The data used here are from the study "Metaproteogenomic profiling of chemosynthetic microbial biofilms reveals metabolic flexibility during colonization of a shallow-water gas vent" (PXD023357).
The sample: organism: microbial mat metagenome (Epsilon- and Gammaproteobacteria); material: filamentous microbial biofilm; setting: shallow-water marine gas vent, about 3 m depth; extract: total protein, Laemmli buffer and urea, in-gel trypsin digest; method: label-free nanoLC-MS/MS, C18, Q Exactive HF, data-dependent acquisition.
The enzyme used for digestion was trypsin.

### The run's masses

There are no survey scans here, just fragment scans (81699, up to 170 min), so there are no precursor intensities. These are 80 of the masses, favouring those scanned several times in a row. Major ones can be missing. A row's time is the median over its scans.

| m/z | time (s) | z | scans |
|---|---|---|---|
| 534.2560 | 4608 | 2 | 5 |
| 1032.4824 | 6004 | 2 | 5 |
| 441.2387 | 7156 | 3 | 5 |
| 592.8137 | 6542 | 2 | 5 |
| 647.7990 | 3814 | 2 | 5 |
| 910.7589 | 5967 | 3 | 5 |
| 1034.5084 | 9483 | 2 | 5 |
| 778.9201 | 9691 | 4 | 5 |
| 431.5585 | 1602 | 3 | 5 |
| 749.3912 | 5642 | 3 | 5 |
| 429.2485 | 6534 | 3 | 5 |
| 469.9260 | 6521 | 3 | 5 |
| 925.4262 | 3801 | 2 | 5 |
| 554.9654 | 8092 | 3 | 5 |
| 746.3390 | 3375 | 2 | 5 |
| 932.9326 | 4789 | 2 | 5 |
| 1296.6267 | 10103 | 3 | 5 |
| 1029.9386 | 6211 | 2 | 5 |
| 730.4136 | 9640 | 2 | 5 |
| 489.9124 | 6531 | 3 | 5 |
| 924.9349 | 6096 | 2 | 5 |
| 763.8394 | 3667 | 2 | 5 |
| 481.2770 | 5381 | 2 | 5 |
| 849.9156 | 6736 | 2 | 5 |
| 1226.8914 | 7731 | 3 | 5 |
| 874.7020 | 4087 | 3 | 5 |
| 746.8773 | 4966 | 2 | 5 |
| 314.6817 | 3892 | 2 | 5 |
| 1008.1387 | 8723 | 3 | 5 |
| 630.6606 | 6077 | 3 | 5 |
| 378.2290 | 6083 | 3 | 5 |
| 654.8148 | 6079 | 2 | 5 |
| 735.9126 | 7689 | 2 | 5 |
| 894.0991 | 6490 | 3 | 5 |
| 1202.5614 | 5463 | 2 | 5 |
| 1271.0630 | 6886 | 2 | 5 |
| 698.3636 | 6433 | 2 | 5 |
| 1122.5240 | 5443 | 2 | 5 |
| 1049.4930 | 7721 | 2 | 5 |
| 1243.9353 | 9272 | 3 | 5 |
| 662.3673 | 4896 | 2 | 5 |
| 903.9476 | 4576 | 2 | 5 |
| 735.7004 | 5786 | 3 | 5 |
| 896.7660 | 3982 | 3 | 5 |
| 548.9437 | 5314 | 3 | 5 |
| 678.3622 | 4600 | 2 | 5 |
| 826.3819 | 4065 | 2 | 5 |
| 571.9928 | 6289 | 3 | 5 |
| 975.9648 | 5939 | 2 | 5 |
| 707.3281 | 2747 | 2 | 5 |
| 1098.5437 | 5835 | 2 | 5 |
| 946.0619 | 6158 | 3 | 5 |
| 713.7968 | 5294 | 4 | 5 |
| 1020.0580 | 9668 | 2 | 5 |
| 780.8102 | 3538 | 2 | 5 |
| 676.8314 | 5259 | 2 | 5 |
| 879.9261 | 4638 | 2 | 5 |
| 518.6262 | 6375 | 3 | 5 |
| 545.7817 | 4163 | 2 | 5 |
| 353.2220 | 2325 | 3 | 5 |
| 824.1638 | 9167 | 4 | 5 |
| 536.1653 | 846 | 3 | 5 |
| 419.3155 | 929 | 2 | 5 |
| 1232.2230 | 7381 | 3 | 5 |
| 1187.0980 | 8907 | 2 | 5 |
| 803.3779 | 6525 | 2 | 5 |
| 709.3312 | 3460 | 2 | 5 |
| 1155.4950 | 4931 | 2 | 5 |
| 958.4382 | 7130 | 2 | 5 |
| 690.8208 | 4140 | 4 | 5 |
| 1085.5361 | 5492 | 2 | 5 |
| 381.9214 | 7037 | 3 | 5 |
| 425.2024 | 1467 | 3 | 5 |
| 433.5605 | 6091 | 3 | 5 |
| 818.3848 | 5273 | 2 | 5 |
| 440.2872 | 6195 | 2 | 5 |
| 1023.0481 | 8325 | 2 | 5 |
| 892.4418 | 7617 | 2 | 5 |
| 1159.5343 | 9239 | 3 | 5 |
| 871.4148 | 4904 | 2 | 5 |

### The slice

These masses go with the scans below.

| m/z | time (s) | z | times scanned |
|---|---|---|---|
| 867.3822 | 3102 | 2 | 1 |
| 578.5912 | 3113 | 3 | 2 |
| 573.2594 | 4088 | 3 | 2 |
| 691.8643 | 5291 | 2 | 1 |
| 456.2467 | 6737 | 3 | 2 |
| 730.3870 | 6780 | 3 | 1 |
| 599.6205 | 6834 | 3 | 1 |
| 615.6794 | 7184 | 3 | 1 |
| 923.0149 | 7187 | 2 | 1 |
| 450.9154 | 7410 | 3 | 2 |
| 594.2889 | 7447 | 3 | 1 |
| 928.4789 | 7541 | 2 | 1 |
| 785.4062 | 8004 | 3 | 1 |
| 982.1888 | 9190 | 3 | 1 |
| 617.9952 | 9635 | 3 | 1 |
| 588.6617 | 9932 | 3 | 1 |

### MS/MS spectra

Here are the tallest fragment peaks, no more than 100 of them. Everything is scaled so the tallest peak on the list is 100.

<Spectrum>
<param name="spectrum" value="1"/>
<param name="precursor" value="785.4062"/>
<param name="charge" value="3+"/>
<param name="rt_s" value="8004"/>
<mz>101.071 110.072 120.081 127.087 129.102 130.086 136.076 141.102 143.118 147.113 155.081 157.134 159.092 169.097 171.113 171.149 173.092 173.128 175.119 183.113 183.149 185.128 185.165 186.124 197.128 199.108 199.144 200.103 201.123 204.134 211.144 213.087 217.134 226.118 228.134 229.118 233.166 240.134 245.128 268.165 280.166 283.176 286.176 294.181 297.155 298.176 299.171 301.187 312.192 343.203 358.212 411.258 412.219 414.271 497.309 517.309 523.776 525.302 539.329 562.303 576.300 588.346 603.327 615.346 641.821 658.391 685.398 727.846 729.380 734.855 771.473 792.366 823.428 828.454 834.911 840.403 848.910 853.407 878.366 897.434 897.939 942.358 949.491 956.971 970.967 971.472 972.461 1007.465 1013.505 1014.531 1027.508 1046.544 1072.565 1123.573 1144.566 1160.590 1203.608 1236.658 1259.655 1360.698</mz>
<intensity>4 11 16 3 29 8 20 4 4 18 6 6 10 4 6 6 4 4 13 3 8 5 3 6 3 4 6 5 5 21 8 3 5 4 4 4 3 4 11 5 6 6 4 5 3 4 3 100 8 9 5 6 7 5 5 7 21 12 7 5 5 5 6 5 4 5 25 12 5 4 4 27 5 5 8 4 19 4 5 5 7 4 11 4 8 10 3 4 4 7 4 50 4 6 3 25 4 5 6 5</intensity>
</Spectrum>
Fragment ions: 301.187 y3, 129.102 y1-H2O, 792.366 b14^2+, 204.134 y2, 848.910 b15^2+, 147.113 y1, 120.081 Imm-F, 110.072 Imm-H, 971.472 b17^2+ isotope, 159.092 Imm-W, 130.086 y1-NH3, 970.967 b17^2+, 1014.531 b9, 897.939 b16^2+ isotope, 283.176 y3-H2O, 186.124 y2-H2O, 658.391 y6, 897.434 b16^2+, 358.212 internal IPF, 414.271 y4, 828.454 b8, 268.165 internal IPG, 576.300 b10^2+, 1027.508 b18^2+, 771.473 y7, 1072.565 y10, 840.403 b15-NH3^2+, 199.108 b2-NH3, 101.071 Imm-Q, 734.855 b13^2+, 1203.608 y11, 641.821 b11^2+
Proposed sequence: KSGINSLQWHMGEDIPFIPGK [0.99]

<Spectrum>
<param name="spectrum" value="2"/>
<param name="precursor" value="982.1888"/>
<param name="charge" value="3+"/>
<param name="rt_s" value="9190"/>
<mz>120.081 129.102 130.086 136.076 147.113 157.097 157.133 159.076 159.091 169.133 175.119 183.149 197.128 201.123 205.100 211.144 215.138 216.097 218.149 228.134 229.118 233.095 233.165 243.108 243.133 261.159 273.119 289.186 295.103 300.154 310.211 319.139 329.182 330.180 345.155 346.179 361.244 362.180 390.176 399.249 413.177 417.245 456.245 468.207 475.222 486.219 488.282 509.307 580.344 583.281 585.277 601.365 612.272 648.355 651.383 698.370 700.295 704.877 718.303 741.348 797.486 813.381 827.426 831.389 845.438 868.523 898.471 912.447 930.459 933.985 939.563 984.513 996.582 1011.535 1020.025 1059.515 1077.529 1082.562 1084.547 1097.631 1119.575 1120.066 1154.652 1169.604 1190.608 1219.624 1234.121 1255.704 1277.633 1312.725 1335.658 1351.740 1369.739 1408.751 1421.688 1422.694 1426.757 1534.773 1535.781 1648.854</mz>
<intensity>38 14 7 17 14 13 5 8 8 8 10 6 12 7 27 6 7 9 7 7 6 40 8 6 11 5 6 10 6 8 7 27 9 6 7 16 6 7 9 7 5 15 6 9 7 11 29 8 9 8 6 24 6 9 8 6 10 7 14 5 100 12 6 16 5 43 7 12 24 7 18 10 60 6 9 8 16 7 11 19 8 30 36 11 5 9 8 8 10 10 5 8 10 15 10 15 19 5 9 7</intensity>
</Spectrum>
Fragment ions: 797.486 y8, 996.582 y11, 868.523 y9, 233.095 b2, 120.081 Imm-F, 1154.652 y13, 488.282 y5, 205.100 a2, 601.365 y6, 930.459 b9, 1097.631 y12, 1426.757 y17, 939.563 y10, 831.389 b8, 346.179 b3, 1077.529 b10, 417.245 y4, 1408.751 y17-H2O, 147.113 y1, 718.303 b7, 129.102 y1-H2O, 197.128 internal PV, 813.381 b8-H2O, 912.447 b9-H2O, 243.133 internal LE, 1277.633 b12, 1369.739 y16, 1312.725 y15, 289.186 y3, 700.295 b7-H2O, 329.182 internal ISAG, 216.097 internal SAG, 580.344 internal PVIAQA, 648.355 y15-NH3^2+, 1255.704 y14, 300.154 internal LEG, 1059.515 b10-H2O, 233.165 internal FI-CO, 159.076 internal SA, 1351.740 y16-H2O, 509.307 internal PVIAQ, 169.133 internal PV-CO, 201.123 y2-NH3, 399.249 y8^2+, 475.222 b4, 215.138 internal LE-CO, 228.134 internal GLG, 218.149 y2, 704.877 y17-H2O^2+, 130.086 y1-NH3, 310.211 internal PVI, 273.119 internal GGGT, 229.118 internal DL, 261.159 internal FI, 1190.608 b11
Proposed sequence: TMLEGADLVFISAGLGGGTGTGAAPVIAQAAK [0.99]

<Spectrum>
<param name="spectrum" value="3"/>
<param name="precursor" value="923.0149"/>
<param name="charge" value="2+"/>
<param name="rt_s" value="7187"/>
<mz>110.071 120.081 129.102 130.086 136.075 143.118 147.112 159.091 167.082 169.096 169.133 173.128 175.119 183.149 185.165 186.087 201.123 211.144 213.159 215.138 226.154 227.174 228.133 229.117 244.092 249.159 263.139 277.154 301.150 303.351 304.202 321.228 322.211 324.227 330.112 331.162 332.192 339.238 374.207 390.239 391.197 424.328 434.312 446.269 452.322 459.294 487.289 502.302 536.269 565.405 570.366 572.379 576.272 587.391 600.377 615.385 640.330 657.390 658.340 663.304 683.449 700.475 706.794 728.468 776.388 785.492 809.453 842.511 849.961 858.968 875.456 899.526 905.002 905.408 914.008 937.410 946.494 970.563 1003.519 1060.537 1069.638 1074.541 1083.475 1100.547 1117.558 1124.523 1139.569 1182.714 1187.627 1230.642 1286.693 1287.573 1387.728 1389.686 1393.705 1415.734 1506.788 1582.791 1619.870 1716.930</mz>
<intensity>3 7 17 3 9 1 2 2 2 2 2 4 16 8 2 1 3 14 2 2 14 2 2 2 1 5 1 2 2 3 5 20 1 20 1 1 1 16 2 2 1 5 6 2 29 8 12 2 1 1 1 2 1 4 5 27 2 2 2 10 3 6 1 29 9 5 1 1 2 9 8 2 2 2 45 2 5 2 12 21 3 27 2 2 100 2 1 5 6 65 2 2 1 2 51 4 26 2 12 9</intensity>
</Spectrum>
Fragment ions: 1117.558 y12, 1230.642 y13, 1393.705 y14, 914.008 p-H2O^2+, 728.468 b6, 452.322 b4, 615.385 b5, 1506.788 y15, 1060.537 y11, 324.227 internal PLL, 321.228 b3-H2O, 339.238 b3, 175.119 y1, 211.144 internal PL, 226.154 b2, 1619.870 y16, 487.289 internal PLLY, 1003.519 y10, 663.304 y6, 776.388 y7, 136.075 Imm-Y, 1716.930 y17, 858.968 y17^2+, 875.456 y8, 183.149 internal PL-CO, 700.475 a6, 434.312 b4-H2O, 249.159 internal LY-CO, 1182.714 b12, 946.494 y9, 600.377 internal PLLYL, 785.492 b7, 424.328 a4, 173.128 internal LS-CO, 587.391 a5, 201.123 internal LS, 1069.638 b11, 970.563 b10, 277.154 internal LY, 213.159 internal VL, 228.133 internal LGG, 227.174 internal LL, 390.239 internal LLY, 899.526 b9, 849.961 y17-H2O^2+, 185.165 internal VL-CO, 576.272 y5, 842.511 b8, 391.197 y3, 322.211 b3-NH3, 186.087 internal NA
Proposed sequence: KPLLYLGGGAVLSNASER [0.99]

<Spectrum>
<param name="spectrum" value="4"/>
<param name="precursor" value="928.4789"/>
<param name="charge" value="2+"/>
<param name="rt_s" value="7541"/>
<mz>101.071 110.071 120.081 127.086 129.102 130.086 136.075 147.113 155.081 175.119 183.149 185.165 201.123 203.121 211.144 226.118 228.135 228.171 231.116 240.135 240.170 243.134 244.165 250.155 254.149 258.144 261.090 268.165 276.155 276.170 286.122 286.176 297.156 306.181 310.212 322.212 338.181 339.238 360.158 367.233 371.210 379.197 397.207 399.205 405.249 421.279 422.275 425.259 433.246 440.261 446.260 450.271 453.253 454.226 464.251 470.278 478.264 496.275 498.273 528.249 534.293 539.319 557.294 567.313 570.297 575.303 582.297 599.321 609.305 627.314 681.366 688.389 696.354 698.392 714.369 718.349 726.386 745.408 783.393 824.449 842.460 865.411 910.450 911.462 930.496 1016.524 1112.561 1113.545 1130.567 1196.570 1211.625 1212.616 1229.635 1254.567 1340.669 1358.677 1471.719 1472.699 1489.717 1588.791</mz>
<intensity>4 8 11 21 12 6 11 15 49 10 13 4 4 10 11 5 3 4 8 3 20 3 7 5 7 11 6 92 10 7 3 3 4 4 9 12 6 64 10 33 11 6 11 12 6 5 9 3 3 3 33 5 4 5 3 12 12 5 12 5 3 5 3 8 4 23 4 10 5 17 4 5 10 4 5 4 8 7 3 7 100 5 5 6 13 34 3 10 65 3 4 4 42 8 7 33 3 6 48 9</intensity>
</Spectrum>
Fragment ions: 842.460 y8, 268.165 b3, 1130.567 y11, 339.238 a4, 155.081 b2, 1489.717 y14, 1229.635 y12, 1016.524 y10, 446.260 y4, 367.233 b4, 1358.677 y13, 575.303 y5, 127.086 a2, 240.170 a3, 627.314 b6, 147.113 y1, 183.149 internal PL-CO, 470.278 a5, 129.102 y1-H2O, 498.273 b5, 258.144 y2-H2O, 211.144 internal PL, 397.207 internal PGLE, 203.121 internal VM-CO, 599.321 a6, 360.158 internal VME, 276.155 y2, 1113.545 y11-NH3, 310.212 internal PLV, 1588.791 y15, 231.116 internal VM, 726.386 b7, 567.313 internal PGLEGI, 745.408 y7, 824.449 y8-H2O, 1340.669 y13-H2O, 261.090 internal ME, 130.086 y1-NH3, 1472.699 y14-NH3, 250.155 b3-H2O, 688.389 y6, 454.226 internal PGLEG, 609.305 b6-H2O, 570.297 internal PLVME, 1212.616 y12-NH3, 698.392 a7, 1211.625 y12-H2O, 1112.561 y11-H2O, 1471.719 y14-H2O, 557.294 y5-H2O, 243.134 internal LE
Proposed sequence: GPLVMEVNSSPGLEGIEK [0.99]

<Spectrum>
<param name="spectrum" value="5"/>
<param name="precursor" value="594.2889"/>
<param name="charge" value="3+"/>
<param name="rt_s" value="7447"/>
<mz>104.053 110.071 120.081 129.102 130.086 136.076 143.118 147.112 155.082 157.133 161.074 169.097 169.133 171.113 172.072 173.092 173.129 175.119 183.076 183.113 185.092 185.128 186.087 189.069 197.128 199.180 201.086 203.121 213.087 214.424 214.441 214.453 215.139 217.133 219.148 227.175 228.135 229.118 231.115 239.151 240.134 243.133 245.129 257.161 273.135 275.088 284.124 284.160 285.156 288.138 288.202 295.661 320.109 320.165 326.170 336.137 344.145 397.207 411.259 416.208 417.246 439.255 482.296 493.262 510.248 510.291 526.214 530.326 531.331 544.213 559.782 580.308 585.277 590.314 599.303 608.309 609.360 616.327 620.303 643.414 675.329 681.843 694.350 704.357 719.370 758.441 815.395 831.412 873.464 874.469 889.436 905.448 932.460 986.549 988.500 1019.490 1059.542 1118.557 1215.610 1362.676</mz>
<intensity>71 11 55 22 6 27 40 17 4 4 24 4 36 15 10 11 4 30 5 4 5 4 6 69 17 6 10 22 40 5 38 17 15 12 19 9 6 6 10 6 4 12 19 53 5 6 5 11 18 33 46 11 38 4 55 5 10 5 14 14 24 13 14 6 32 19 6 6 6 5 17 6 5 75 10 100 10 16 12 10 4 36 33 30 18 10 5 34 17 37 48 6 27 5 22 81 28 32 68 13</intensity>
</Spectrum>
Fragment ions: 608.309 y10^2+, 1019.490 y8, 104.053 Imm-M, 189.069 b2, 1215.610 y10, 120.081 Imm-F, 288.202 y2, 320.109 b3, 169.133 internal PV-CO, 681.843 y11^2+, 831.412 y6, 288.138 internal GMV, 694.350 y5, 1118.557 y9, 510.248 y8^2+, 175.119 y1, 932.460 y7, 136.076 Imm-Y, 417.246 y3, 161.074 a2, 203.121 internal MV-CO, 245.129 internal FP, 559.782 y9^2+, 197.128 internal PV, 215.139 internal EL-CO, 416.208 y6^2+, 1362.676 y11, 243.133 internal EL, 217.133 internal FP-CO, 110.071 Imm-H, 284.160 internal PVS, 599.303 y10-H2O^2+, 231.115 internal MV, 580.308 y4, 544.213 internal HNYE
Proposed sequence: MGMVFPVSTHNYELR [0.99]
Probably mixed in: GGGIPDLIAVGQNPSGTTK, charge 3, m/z 594.65; its peaks: 147.112 y1, 172.072 b3, 285.156 b4, 493.262 y5, 590.314 y6, 704.357 y7, 889.436 y9, 988.500 y10, 1059.542 y11

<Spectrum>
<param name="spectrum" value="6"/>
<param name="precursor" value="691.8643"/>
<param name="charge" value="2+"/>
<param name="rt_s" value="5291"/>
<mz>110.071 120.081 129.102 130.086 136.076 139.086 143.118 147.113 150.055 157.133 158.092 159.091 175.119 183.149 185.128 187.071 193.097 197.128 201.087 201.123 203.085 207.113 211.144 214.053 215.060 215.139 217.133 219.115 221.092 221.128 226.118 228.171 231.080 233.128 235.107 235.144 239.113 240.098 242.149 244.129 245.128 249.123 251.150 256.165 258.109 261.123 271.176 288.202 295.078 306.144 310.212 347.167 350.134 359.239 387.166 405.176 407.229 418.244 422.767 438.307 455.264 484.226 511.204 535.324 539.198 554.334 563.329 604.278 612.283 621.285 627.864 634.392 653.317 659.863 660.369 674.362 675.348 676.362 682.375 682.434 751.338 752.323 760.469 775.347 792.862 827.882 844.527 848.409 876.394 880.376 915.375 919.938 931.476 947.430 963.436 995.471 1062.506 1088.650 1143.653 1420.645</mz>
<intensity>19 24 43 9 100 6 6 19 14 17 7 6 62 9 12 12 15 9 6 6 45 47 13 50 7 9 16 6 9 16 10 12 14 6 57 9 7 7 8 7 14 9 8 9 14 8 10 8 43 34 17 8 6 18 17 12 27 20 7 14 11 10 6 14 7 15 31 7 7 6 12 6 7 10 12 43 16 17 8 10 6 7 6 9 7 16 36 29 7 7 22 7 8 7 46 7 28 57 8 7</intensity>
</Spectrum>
Fragment ions: 136.076 Imm-Y, 1088.650 y9, 129.102 y1-H2O, 295.078 b2, 844.527 y7, 848.409 b7, 407.229 y3, 120.081 Imm-F, 147.113 y1, 310.212 internal PIV, 554.334 internal PFPIV, 438.307 internal PIVK, 535.324 y4, 231.080 b2-CH4SO, 660.369 p-CH4SO^2+ isotope, 455.264 internal PFPI, 659.863 p-CH4SO^2+, 130.086 y1-NH3, 422.767 y7^2+, 539.198 b4, 634.392 y5, 511.204 a4
Proposed sequence: M[Oxidation]M[Oxidation]PFPIVKPYK [0.99]

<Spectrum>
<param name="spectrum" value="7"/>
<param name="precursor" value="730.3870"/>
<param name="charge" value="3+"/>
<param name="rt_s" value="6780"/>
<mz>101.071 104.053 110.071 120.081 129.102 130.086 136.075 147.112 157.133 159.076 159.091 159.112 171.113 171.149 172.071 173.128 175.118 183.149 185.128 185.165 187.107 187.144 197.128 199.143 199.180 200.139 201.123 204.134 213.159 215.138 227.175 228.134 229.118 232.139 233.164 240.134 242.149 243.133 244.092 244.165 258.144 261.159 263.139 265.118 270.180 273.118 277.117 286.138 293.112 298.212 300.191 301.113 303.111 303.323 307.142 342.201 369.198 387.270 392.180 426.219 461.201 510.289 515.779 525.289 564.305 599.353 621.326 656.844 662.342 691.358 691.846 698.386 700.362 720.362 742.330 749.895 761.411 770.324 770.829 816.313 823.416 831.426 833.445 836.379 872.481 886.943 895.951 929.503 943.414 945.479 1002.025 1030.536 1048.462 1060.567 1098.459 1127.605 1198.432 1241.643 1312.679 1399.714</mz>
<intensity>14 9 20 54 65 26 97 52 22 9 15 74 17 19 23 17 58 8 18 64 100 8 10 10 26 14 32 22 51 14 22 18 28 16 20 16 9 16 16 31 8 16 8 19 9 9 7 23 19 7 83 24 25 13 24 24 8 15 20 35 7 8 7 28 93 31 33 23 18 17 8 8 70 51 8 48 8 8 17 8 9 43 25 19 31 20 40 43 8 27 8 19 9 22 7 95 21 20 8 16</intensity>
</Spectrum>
Fragment ions: 187.107 b2, 136.075 Imm-Y, 1127.605 y11, 564.305 y11^2+, 300.191 b3, 159.112 a2, 700.362 y14^2+, 185.165 internal VL-CO, 175.118 y1, 213.159 internal VL, 749.895 y15^2+, 929.503 y9, 831.426 y16^2+, 895.951 y17^2+, 426.219 y4, 621.326 y12^2+, 201.123 internal VE-CO, 872.481 y8, 525.289 y5, 229.118 internal VE, 945.479 y18^2+, 342.201 internal LVE, 656.844 y13^2+, 392.180 internal VEY, 1241.643 y12, 110.071 Imm-H, 886.943 y17-H2O^2+, 265.118 internal EY-CO, 293.112 internal EY, 662.342 y6, 691.358 b6, 240.134 internal VSA-H2O, 1399.714 y14, 232.139 y2, 159.076 internal SA, 273.118 internal SAN, 1002.025 y19^2+, 510.289 b5-H2O, 263.139 internal YV, 1312.679 y13, 258.144 internal VSA, 369.198 y3, 691.846 y14-NH3^2+, 515.779 y10^2+
Proposed sequence: SVLVEYVSANPTGPLHVGHGR [0.99]

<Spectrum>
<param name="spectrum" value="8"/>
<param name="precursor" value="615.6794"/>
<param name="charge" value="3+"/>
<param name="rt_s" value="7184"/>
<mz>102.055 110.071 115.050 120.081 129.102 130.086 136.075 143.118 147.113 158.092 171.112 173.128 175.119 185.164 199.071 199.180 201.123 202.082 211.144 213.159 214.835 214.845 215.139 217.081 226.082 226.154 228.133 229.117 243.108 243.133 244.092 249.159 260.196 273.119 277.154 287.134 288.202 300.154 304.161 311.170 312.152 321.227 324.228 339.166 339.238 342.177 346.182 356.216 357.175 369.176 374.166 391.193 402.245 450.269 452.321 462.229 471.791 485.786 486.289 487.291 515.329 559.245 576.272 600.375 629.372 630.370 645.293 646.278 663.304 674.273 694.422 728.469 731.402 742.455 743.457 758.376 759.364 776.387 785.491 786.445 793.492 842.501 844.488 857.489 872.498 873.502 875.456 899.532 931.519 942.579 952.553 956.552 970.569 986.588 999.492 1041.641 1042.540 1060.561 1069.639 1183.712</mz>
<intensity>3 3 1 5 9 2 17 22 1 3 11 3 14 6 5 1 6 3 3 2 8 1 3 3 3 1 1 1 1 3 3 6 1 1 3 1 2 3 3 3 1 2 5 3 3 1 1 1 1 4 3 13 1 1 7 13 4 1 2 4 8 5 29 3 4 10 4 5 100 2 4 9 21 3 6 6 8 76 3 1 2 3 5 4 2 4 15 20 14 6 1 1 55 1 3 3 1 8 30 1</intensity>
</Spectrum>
Same neutral mass as scan 3, at another charge and at about the same time. Recurring here: scan 3's b10, b11, y1, y3, y5, y6, y7 and y8.
Fragment ions: 663.304 y6, 776.387 y7, 970.569 b10, 1069.639 b11, 576.272 y5, 899.532 b9, 136.075 Imm-Y, 875.456 y8, 175.119 y1, 462.229 y4, 391.193 y3, 728.469 b6, 759.364 y7-NH3, 452.321 b4, 758.376 y7-H2O, 942.579 a10, 185.164 internal VL-CO, 201.123 internal LS, 249.159 internal LY-CO, 559.245 y5-NH3, 646.278 y6-NH3, 199.071 internal SE-H2O, 324.228 internal PLL, 487.291 internal PLLY, 645.293 y6-H2O, 277.154 internal LY, 211.144 internal PL, 217.081 internal SE, 374.166 y3-NH3, 1041.641 a11, 785.491 b7, 202.082 internal SN, 173.128 internal LS-CO, 102.055 Imm-E, 600.375 internal PLLYL, 158.092 y1-NH3, 339.238 b3, 304.161 y2, 213.159 internal VL, 321.227 b3-H2O, 273.119 internal SNA, 450.269 b9^2+, 952.553 b10-H2O, 243.108 internal GGGA, 485.786 b10^2+, 115.050 internal GG, 287.134 y2-NH3, 228.133 internal LGG, 226.154 b2
Proposed sequence: KPLLYLGGGAVLSNASER [0.99]
Probably mixed in: GIESITDINLR, charge 2, m/z 615.84; its peaks: 171.112 b2, 288.202 y2, 300.154 b3, 402.245 y3, 515.329 y4, 731.402 y6, 844.488 y7, 931.519 y8, 1060.561 y9

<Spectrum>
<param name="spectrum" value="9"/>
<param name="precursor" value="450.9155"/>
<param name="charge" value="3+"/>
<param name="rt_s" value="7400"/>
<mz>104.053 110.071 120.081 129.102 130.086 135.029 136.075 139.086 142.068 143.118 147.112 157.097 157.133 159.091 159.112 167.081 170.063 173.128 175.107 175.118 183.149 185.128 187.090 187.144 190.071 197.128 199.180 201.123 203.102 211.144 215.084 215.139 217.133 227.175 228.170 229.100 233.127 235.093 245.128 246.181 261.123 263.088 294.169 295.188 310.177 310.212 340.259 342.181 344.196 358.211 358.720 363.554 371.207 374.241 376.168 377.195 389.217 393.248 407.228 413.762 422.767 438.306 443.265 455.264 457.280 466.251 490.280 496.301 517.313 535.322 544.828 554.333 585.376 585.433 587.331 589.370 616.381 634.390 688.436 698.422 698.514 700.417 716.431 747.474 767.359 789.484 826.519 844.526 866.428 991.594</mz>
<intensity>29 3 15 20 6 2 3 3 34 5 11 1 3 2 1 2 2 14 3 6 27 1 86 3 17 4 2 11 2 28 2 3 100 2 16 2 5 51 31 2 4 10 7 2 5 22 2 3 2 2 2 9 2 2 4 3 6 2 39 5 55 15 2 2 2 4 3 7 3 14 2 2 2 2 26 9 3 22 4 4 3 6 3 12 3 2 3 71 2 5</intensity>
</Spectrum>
Compared with scan 6, the neutral mass is about 31.99 Da lighter. The peaks in common include that scan's y1, y3, y4, y5, y7 and y7^2+. Moved by the same mass: that scan's b2 to 263.088.
Fragment ions: 844.526 y7, 422.767 y7^2+, 235.093 a2, 407.228 y3, 104.053 Imm-M, 310.212 internal PIV, 634.390 y5, 129.102 y1-H2O, 438.306 internal PIVK, 120.081 Imm-F, 535.322 y4, 747.474 y6, 147.112 y1, 263.088 b2, 363.554 y9^3+, 496.301 y8^2+, 130.086 y1-NH3, 389.217 y3-H2O, 310.177 y2, 991.594 y8, 376.168 internal MPF, 698.422 internal PIVKPY, 517.313 y4-H2O, 136.075 Imm-Y, 342.181 internal PFP, 455.264 internal PFPI, 544.828 y9^2+, 457.280 internal FPIV, 358.211 internal FPI, 554.333 internal PFPIV, 374.241 y6^2+
Proposed sequence: MMPFPIVKPYK [0.99]

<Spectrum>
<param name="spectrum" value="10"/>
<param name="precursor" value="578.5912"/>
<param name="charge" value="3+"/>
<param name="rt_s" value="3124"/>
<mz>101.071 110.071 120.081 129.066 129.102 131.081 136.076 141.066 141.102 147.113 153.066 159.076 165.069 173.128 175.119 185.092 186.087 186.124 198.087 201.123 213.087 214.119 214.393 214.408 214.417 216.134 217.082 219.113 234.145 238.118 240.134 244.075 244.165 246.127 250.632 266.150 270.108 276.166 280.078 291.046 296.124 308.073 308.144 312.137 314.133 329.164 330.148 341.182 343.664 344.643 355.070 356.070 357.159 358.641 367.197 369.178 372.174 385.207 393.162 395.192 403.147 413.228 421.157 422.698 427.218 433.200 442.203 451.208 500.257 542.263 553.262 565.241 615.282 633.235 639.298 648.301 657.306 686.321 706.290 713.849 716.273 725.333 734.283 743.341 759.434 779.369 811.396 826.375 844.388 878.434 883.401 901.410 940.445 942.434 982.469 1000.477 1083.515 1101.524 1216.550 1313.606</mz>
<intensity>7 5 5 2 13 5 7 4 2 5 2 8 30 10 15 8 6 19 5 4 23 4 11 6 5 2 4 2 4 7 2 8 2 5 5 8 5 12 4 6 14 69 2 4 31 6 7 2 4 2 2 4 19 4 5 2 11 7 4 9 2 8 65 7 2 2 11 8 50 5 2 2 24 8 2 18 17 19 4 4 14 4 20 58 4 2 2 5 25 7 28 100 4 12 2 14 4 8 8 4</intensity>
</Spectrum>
Fragment ions: 901.410 y9, 308.073 b2, 421.157 b3, 743.341 y7, 500.257 y4, 314.133 internal PDT, 883.401 y9-H2O, 844.388 y8, 615.282 y5, 213.087 internal PD, 734.283 b6, 357.159 b3-CH4SO, 686.321 y6, 648.301 y13-H2O^2+, 657.306 y13^2+, 175.119 y1, 296.124 internal PDT-H2O, 716.273 b6-H2O, 1000.477 y10, 276.166 y2, 442.203 y9-H2O^2+, 372.174 y7^2+, 173.128 internal TV-CO, 185.092 internal PD-CO, 244.075 b2-CH4SO, 633.235 b5, 1101.524 y11, 451.208 y9^2+, 159.076 internal GT, 413.228 y3, 1216.550 y12, 422.698 y8^2+, 101.071 internal GA-CO, 131.081 internal GT-CO, 250.632 y4^2+, 542.263 y11-H2O^2+, 826.375 y8-H2O, 110.071 Imm-H, 217.082 internal DT, 141.066 internal GT-H2O, 280.078 a2, 393.162 a3, 706.290 a6, 201.123 internal TV, 343.664 y6^2+, 1313.606 y13, 725.333 y7-H2O, 1083.515 y11-H2O, 713.849 y14^2+, 308.144 y5^2+, 403.147 b3-H2O, 129.066 internal GA, 982.469 y10-H2O, 427.218 internal LPDT
Proposed sequence: M[Oxidation]C[Carbamidomethyl]LPDTVGTGADSHTR [0.99]

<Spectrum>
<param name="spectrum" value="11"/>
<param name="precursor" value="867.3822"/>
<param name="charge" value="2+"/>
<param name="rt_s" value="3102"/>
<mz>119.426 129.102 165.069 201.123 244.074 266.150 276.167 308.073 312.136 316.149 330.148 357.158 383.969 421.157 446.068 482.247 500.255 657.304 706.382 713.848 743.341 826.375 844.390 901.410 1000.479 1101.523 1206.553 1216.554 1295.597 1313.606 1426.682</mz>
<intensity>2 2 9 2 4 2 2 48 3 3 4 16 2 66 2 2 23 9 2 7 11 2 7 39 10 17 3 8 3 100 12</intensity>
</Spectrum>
The same neutral mass as scan 10, at another charge and at about the same time. The peaks in common include scan 10's y8, y9, y10, y11, y12, y13, y13^2+ and y14^2+.
Fragment ions: 1313.606 y13, 421.157 b3, 308.073 b2, 901.410 y9, 500.255 y4, 1101.523 y11, 357.158 b3-CH4SO, 1426.682 y14, 743.341 y7, 1000.479 y10, 657.304 y13^2+, 1216.554 y12, 713.848 y14^2+, 844.390 y8, 244.074 b2-CH4SO, 316.149 internal DTV, 1295.597 y13-H2O, 826.375 y8-H2O, 482.247 y4-H2O, 201.123 internal TV, 276.167 y2
Proposed sequence: M[Oxidation]C[Carbamidomethyl]LPDTVGTGADSHTR [0.99]

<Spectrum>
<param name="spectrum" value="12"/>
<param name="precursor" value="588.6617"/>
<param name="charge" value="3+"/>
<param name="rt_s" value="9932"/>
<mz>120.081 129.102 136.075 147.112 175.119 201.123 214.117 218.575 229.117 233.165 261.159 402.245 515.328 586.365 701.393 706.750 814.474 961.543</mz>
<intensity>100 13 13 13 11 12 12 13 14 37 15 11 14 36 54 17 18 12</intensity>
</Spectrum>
Fragment ions: -
Proposed sequence: no reliable match

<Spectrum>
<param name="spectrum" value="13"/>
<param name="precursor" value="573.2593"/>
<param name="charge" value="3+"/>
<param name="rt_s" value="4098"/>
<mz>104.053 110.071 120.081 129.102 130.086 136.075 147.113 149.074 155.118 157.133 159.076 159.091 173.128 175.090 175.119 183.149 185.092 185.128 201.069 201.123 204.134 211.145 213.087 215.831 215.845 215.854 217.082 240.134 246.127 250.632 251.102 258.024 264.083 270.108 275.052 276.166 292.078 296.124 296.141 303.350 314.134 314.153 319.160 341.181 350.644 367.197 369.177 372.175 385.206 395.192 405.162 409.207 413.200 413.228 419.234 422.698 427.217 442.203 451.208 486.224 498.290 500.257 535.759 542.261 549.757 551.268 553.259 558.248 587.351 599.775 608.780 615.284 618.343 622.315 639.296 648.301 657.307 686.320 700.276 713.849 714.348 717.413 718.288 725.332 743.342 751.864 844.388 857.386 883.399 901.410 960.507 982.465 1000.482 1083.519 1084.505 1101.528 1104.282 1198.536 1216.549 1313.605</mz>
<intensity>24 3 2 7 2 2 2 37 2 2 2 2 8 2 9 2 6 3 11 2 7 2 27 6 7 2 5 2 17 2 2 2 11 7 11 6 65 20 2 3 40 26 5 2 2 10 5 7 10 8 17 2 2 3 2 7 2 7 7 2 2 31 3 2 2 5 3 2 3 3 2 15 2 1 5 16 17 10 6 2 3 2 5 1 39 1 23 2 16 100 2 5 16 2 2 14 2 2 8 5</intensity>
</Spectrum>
Relative to scan 11, the neutral mass is about 15.99 Da lighter. The peaks in common include that scan's y8, y9, y10, y11, y12, y13, y13^2+ and y14^2+. Shifted by that mass: scan 11's b2 to 292.078, b3 to 405.162.
Fragment ions: 901.410 y9, 292.078 b2, 314.134 internal PDT, 743.342 y7, 500.257 y4, 213.087 internal PD, 104.053 Imm-M, 844.388 y8, 296.124 internal PDT-H2O, 405.162 b3, 657.307 y13^2+, 883.399 y9-H2O, 1000.482 y10, 648.301 y13-H2O^2+, 615.284 y5, 1101.528 y11, 264.083 a2, 686.320 y6, 175.119 y1, 1216.549 y12, 173.128 internal TV-CO, 372.175 y7^2+, 422.698 y8^2+, 442.203 y9-H2O^2+, 451.208 y9^2+, 276.166 y2, 700.276 b6-H2O, 185.092 internal PD-CO, 982.465 y10-H2O, 217.082 internal DT, 1313.605 y13, 718.288 b6, 551.268 y11^2+, 413.228 y3, 110.071 Imm-H, 714.348 y14^2+ isotope, 599.775 y12-H2O^2+, 159.076 internal GT, 183.149 internal LP-CO, 1198.536 y12-H2O, 1083.519 y11-H2O, 713.849 y14^2+, 201.123 internal TV, 1084.505 y11-NH3, 211.145 internal LP, 413.200 internal PDTV, 427.217 internal LPDT, 608.780 y12^2+, 542.261 y11-H2O^2+, 250.632 y4^2+, 725.332 y7-H2O
Proposed sequence: MC[Carbamidomethyl]LPDTVGTGADSHTR [0.99]

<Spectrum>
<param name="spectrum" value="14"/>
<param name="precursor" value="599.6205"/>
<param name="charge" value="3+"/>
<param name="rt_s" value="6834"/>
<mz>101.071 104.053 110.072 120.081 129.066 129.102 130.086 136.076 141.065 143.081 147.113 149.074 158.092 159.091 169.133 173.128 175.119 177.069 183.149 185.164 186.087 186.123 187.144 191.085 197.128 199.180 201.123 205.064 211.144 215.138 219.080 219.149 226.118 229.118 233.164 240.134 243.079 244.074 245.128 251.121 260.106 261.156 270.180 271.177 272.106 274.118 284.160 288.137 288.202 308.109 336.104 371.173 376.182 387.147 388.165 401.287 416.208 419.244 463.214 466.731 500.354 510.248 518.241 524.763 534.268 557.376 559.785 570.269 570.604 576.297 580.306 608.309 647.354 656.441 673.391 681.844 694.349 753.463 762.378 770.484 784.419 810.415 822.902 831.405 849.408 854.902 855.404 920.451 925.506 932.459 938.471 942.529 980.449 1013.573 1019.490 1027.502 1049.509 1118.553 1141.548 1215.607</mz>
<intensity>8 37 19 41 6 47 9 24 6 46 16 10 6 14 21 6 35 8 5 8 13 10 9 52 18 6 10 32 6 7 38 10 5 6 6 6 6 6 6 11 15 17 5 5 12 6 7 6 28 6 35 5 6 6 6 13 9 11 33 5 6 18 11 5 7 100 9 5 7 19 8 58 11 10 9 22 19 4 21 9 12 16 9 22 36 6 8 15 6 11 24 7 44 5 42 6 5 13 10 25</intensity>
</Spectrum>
Against scan 5, this peptide measures about 15.99 Da heavier. The peaks in common include that scan's y7, y8, y8^2+, y9, y9^2+, y10, y10^2+ and y11^2+. Moved by the same mass: scan 5's b2 to 205.064, b3 to 336.104.
Fragment ions: 608.309 y10^2+, 1019.490 y8, 120.081 Imm-F, 104.053 Imm-M, 336.104 b3, 175.119 y1, 205.064 b2, 288.202 y2, 1215.607 y10, 136.076 Imm-Y, 681.844 y11^2+, 831.405 y6, 110.072 Imm-H, 694.349 y5, 510.248 y8^2+, 1118.553 y9, 272.106 b3-CH4SO, 932.459 y7, 518.241 b5-CH4SO, 416.208 y6^2+, 559.785 y9^2+, 580.306 y4, 177.069 a2, 284.160 internal PVS, 141.065 b2-CH4SO, 308.109 a3, 288.137 internal GMV, 158.092 y1-NH3, 371.173 b4-CH4SO, 466.731 y7^2+, 271.177 y2-NH3
Proposed sequence: M[Oxidation]GMVFPVSTHNYELR [0.95]; alternatively MGM[Oxidation]VFPVSTHNYELR [0.05]
Same sequence; the site is what is uncertain.

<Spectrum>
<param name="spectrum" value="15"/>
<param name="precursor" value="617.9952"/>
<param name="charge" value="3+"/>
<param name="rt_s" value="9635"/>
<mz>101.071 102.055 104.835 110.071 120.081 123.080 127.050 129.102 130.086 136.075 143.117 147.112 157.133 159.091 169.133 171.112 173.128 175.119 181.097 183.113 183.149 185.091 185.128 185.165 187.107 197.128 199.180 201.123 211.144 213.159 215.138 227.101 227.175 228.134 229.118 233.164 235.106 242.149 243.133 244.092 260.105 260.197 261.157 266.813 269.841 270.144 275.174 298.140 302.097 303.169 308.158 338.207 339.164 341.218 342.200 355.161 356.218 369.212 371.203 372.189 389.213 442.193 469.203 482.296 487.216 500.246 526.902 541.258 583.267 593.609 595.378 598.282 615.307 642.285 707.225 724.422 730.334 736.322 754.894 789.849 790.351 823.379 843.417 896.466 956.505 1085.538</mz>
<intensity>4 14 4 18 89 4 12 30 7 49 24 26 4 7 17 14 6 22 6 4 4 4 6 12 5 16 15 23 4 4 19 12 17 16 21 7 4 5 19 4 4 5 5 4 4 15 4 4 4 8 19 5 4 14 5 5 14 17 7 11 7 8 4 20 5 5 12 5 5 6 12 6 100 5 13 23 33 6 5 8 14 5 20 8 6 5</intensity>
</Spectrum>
Fragment ions: 615.307 y5, 730.334 y6, 129.102 y1-H2O, 147.112 y1, 843.417 y7, 482.296 internal PTAVL, 308.158 y5^2+, 369.212 internal PTAV, 270.144 internal PTA, 356.218 internal LLE, 102.055 Imm-E, 595.378 internal PTAVLL, 372.189 y3-NH3, 896.466 b9, 442.193 b5, 371.203 y3-H2O, 130.086 y1-NH3, 389.213 y3, 956.505 y8, 598.282 y5-NH3, 1085.538 y9, 342.200 internal ILD, 355.161 internal PEQ, 541.258 b6, 261.157 y2, 500.246 y4-H2O, 338.207 internal LLE-H2O, 469.203 internal PEQN, 101.071 Imm-Q
Proposed sequence: GDPTAVLLEILDPEQNK [0.99]

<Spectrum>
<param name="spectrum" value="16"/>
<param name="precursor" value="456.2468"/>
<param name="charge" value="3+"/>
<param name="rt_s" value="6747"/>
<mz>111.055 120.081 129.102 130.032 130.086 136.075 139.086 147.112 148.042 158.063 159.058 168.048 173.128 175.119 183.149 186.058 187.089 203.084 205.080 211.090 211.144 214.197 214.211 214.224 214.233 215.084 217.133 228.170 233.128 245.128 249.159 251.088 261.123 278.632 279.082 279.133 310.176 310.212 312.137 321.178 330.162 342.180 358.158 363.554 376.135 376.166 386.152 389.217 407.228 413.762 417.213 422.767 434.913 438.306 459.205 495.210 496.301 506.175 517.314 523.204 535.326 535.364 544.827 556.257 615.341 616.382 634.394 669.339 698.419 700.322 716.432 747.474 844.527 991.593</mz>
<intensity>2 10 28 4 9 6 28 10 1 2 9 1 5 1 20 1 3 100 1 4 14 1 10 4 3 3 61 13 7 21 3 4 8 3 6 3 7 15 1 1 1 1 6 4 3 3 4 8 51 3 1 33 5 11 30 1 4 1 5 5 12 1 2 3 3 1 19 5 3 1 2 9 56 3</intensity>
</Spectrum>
Relative to scan 6, this peptide measures about 16.00 Da lighter. Recurring here: scan 6's y1, y3, y4, y5, y7 and y7^2+. Shifted by that mass: that scan's b2 to 279.082, b4 to 523.204.
Fragment ions: 844.527 y7, 407.228 y3, 422.767 y7^2+, 459.205 b4-CH4SO, 129.102 y1-H2O, 634.394 y5, 310.212 internal PIV, 535.326 y4, 438.306 internal PIVK, 120.081 Imm-F, 147.112 y1, 747.474 y6, 130.086 y1-NH3, 389.217 y3-H2O, 310.176 y2, 279.082 b2, 136.075 Imm-Y, 523.204 b4, 669.339 b6-CH4SO, 434.913 p-CH4SO^3+, 517.314 y4-H2O, 251.088 a2, 496.301 y8^2+, 363.554 y9^3+, 991.593 y8, 698.419 internal PIVKPY, 376.135 b3, 215.084 b2-CH4SO, 376.166 internal MPF, 556.257 b5-CH4SO, 544.827 y9^2+, 312.137 b3-CH4SO, 495.210 a4, 342.180 internal PFP
Proposed sequence: M[Oxidation]MPFPIVKPYK [0.85]; alternatively MM[Oxidation]PFPIVKPYK [0.15]
Same sequence; the site is what is uncertain.

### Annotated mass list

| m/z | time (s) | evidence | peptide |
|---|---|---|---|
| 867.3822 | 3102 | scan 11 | M[Oxidation]C[Carbamidomethyl]LPDTVGTGADSHTR |
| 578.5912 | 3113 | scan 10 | M[Oxidation]C[Carbamidomethyl]LPDTVGTGADSHTR |
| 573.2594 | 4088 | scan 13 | MC[Carbamidomethyl]LPDTVGTGADSHTR |
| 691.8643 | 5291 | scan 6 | M[Oxidation]M[Oxidation]PFPIVKPYK |
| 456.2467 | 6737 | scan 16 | M[Oxidation]MPFPIVKPYK (site uncertain) |
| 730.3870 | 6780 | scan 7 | SVLVEYVSANPTGPLHVGHGR |
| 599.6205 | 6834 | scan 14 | M[Oxidation]GMVFPVSTHNYELR (site uncertain) |
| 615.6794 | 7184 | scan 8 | KPLLYLGGGAVLSNASER |
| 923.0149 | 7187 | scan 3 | KPLLYLGGGAVLSNASER |
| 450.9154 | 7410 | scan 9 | MMPFPIVKPYK |
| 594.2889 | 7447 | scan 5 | MGMVFPVSTHNYELR |
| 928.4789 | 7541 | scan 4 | GPLVMEVNSSPGLEGIEK |
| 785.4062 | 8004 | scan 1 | KSGINSLQWHMGEDIPFIPGK |
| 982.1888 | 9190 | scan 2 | TMLEGADLVFISAGLGGGTGTGAAPVIAQAAK |
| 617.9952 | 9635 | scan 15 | GDPTAVLLEILDPEQNK |
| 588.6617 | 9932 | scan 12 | not assigned |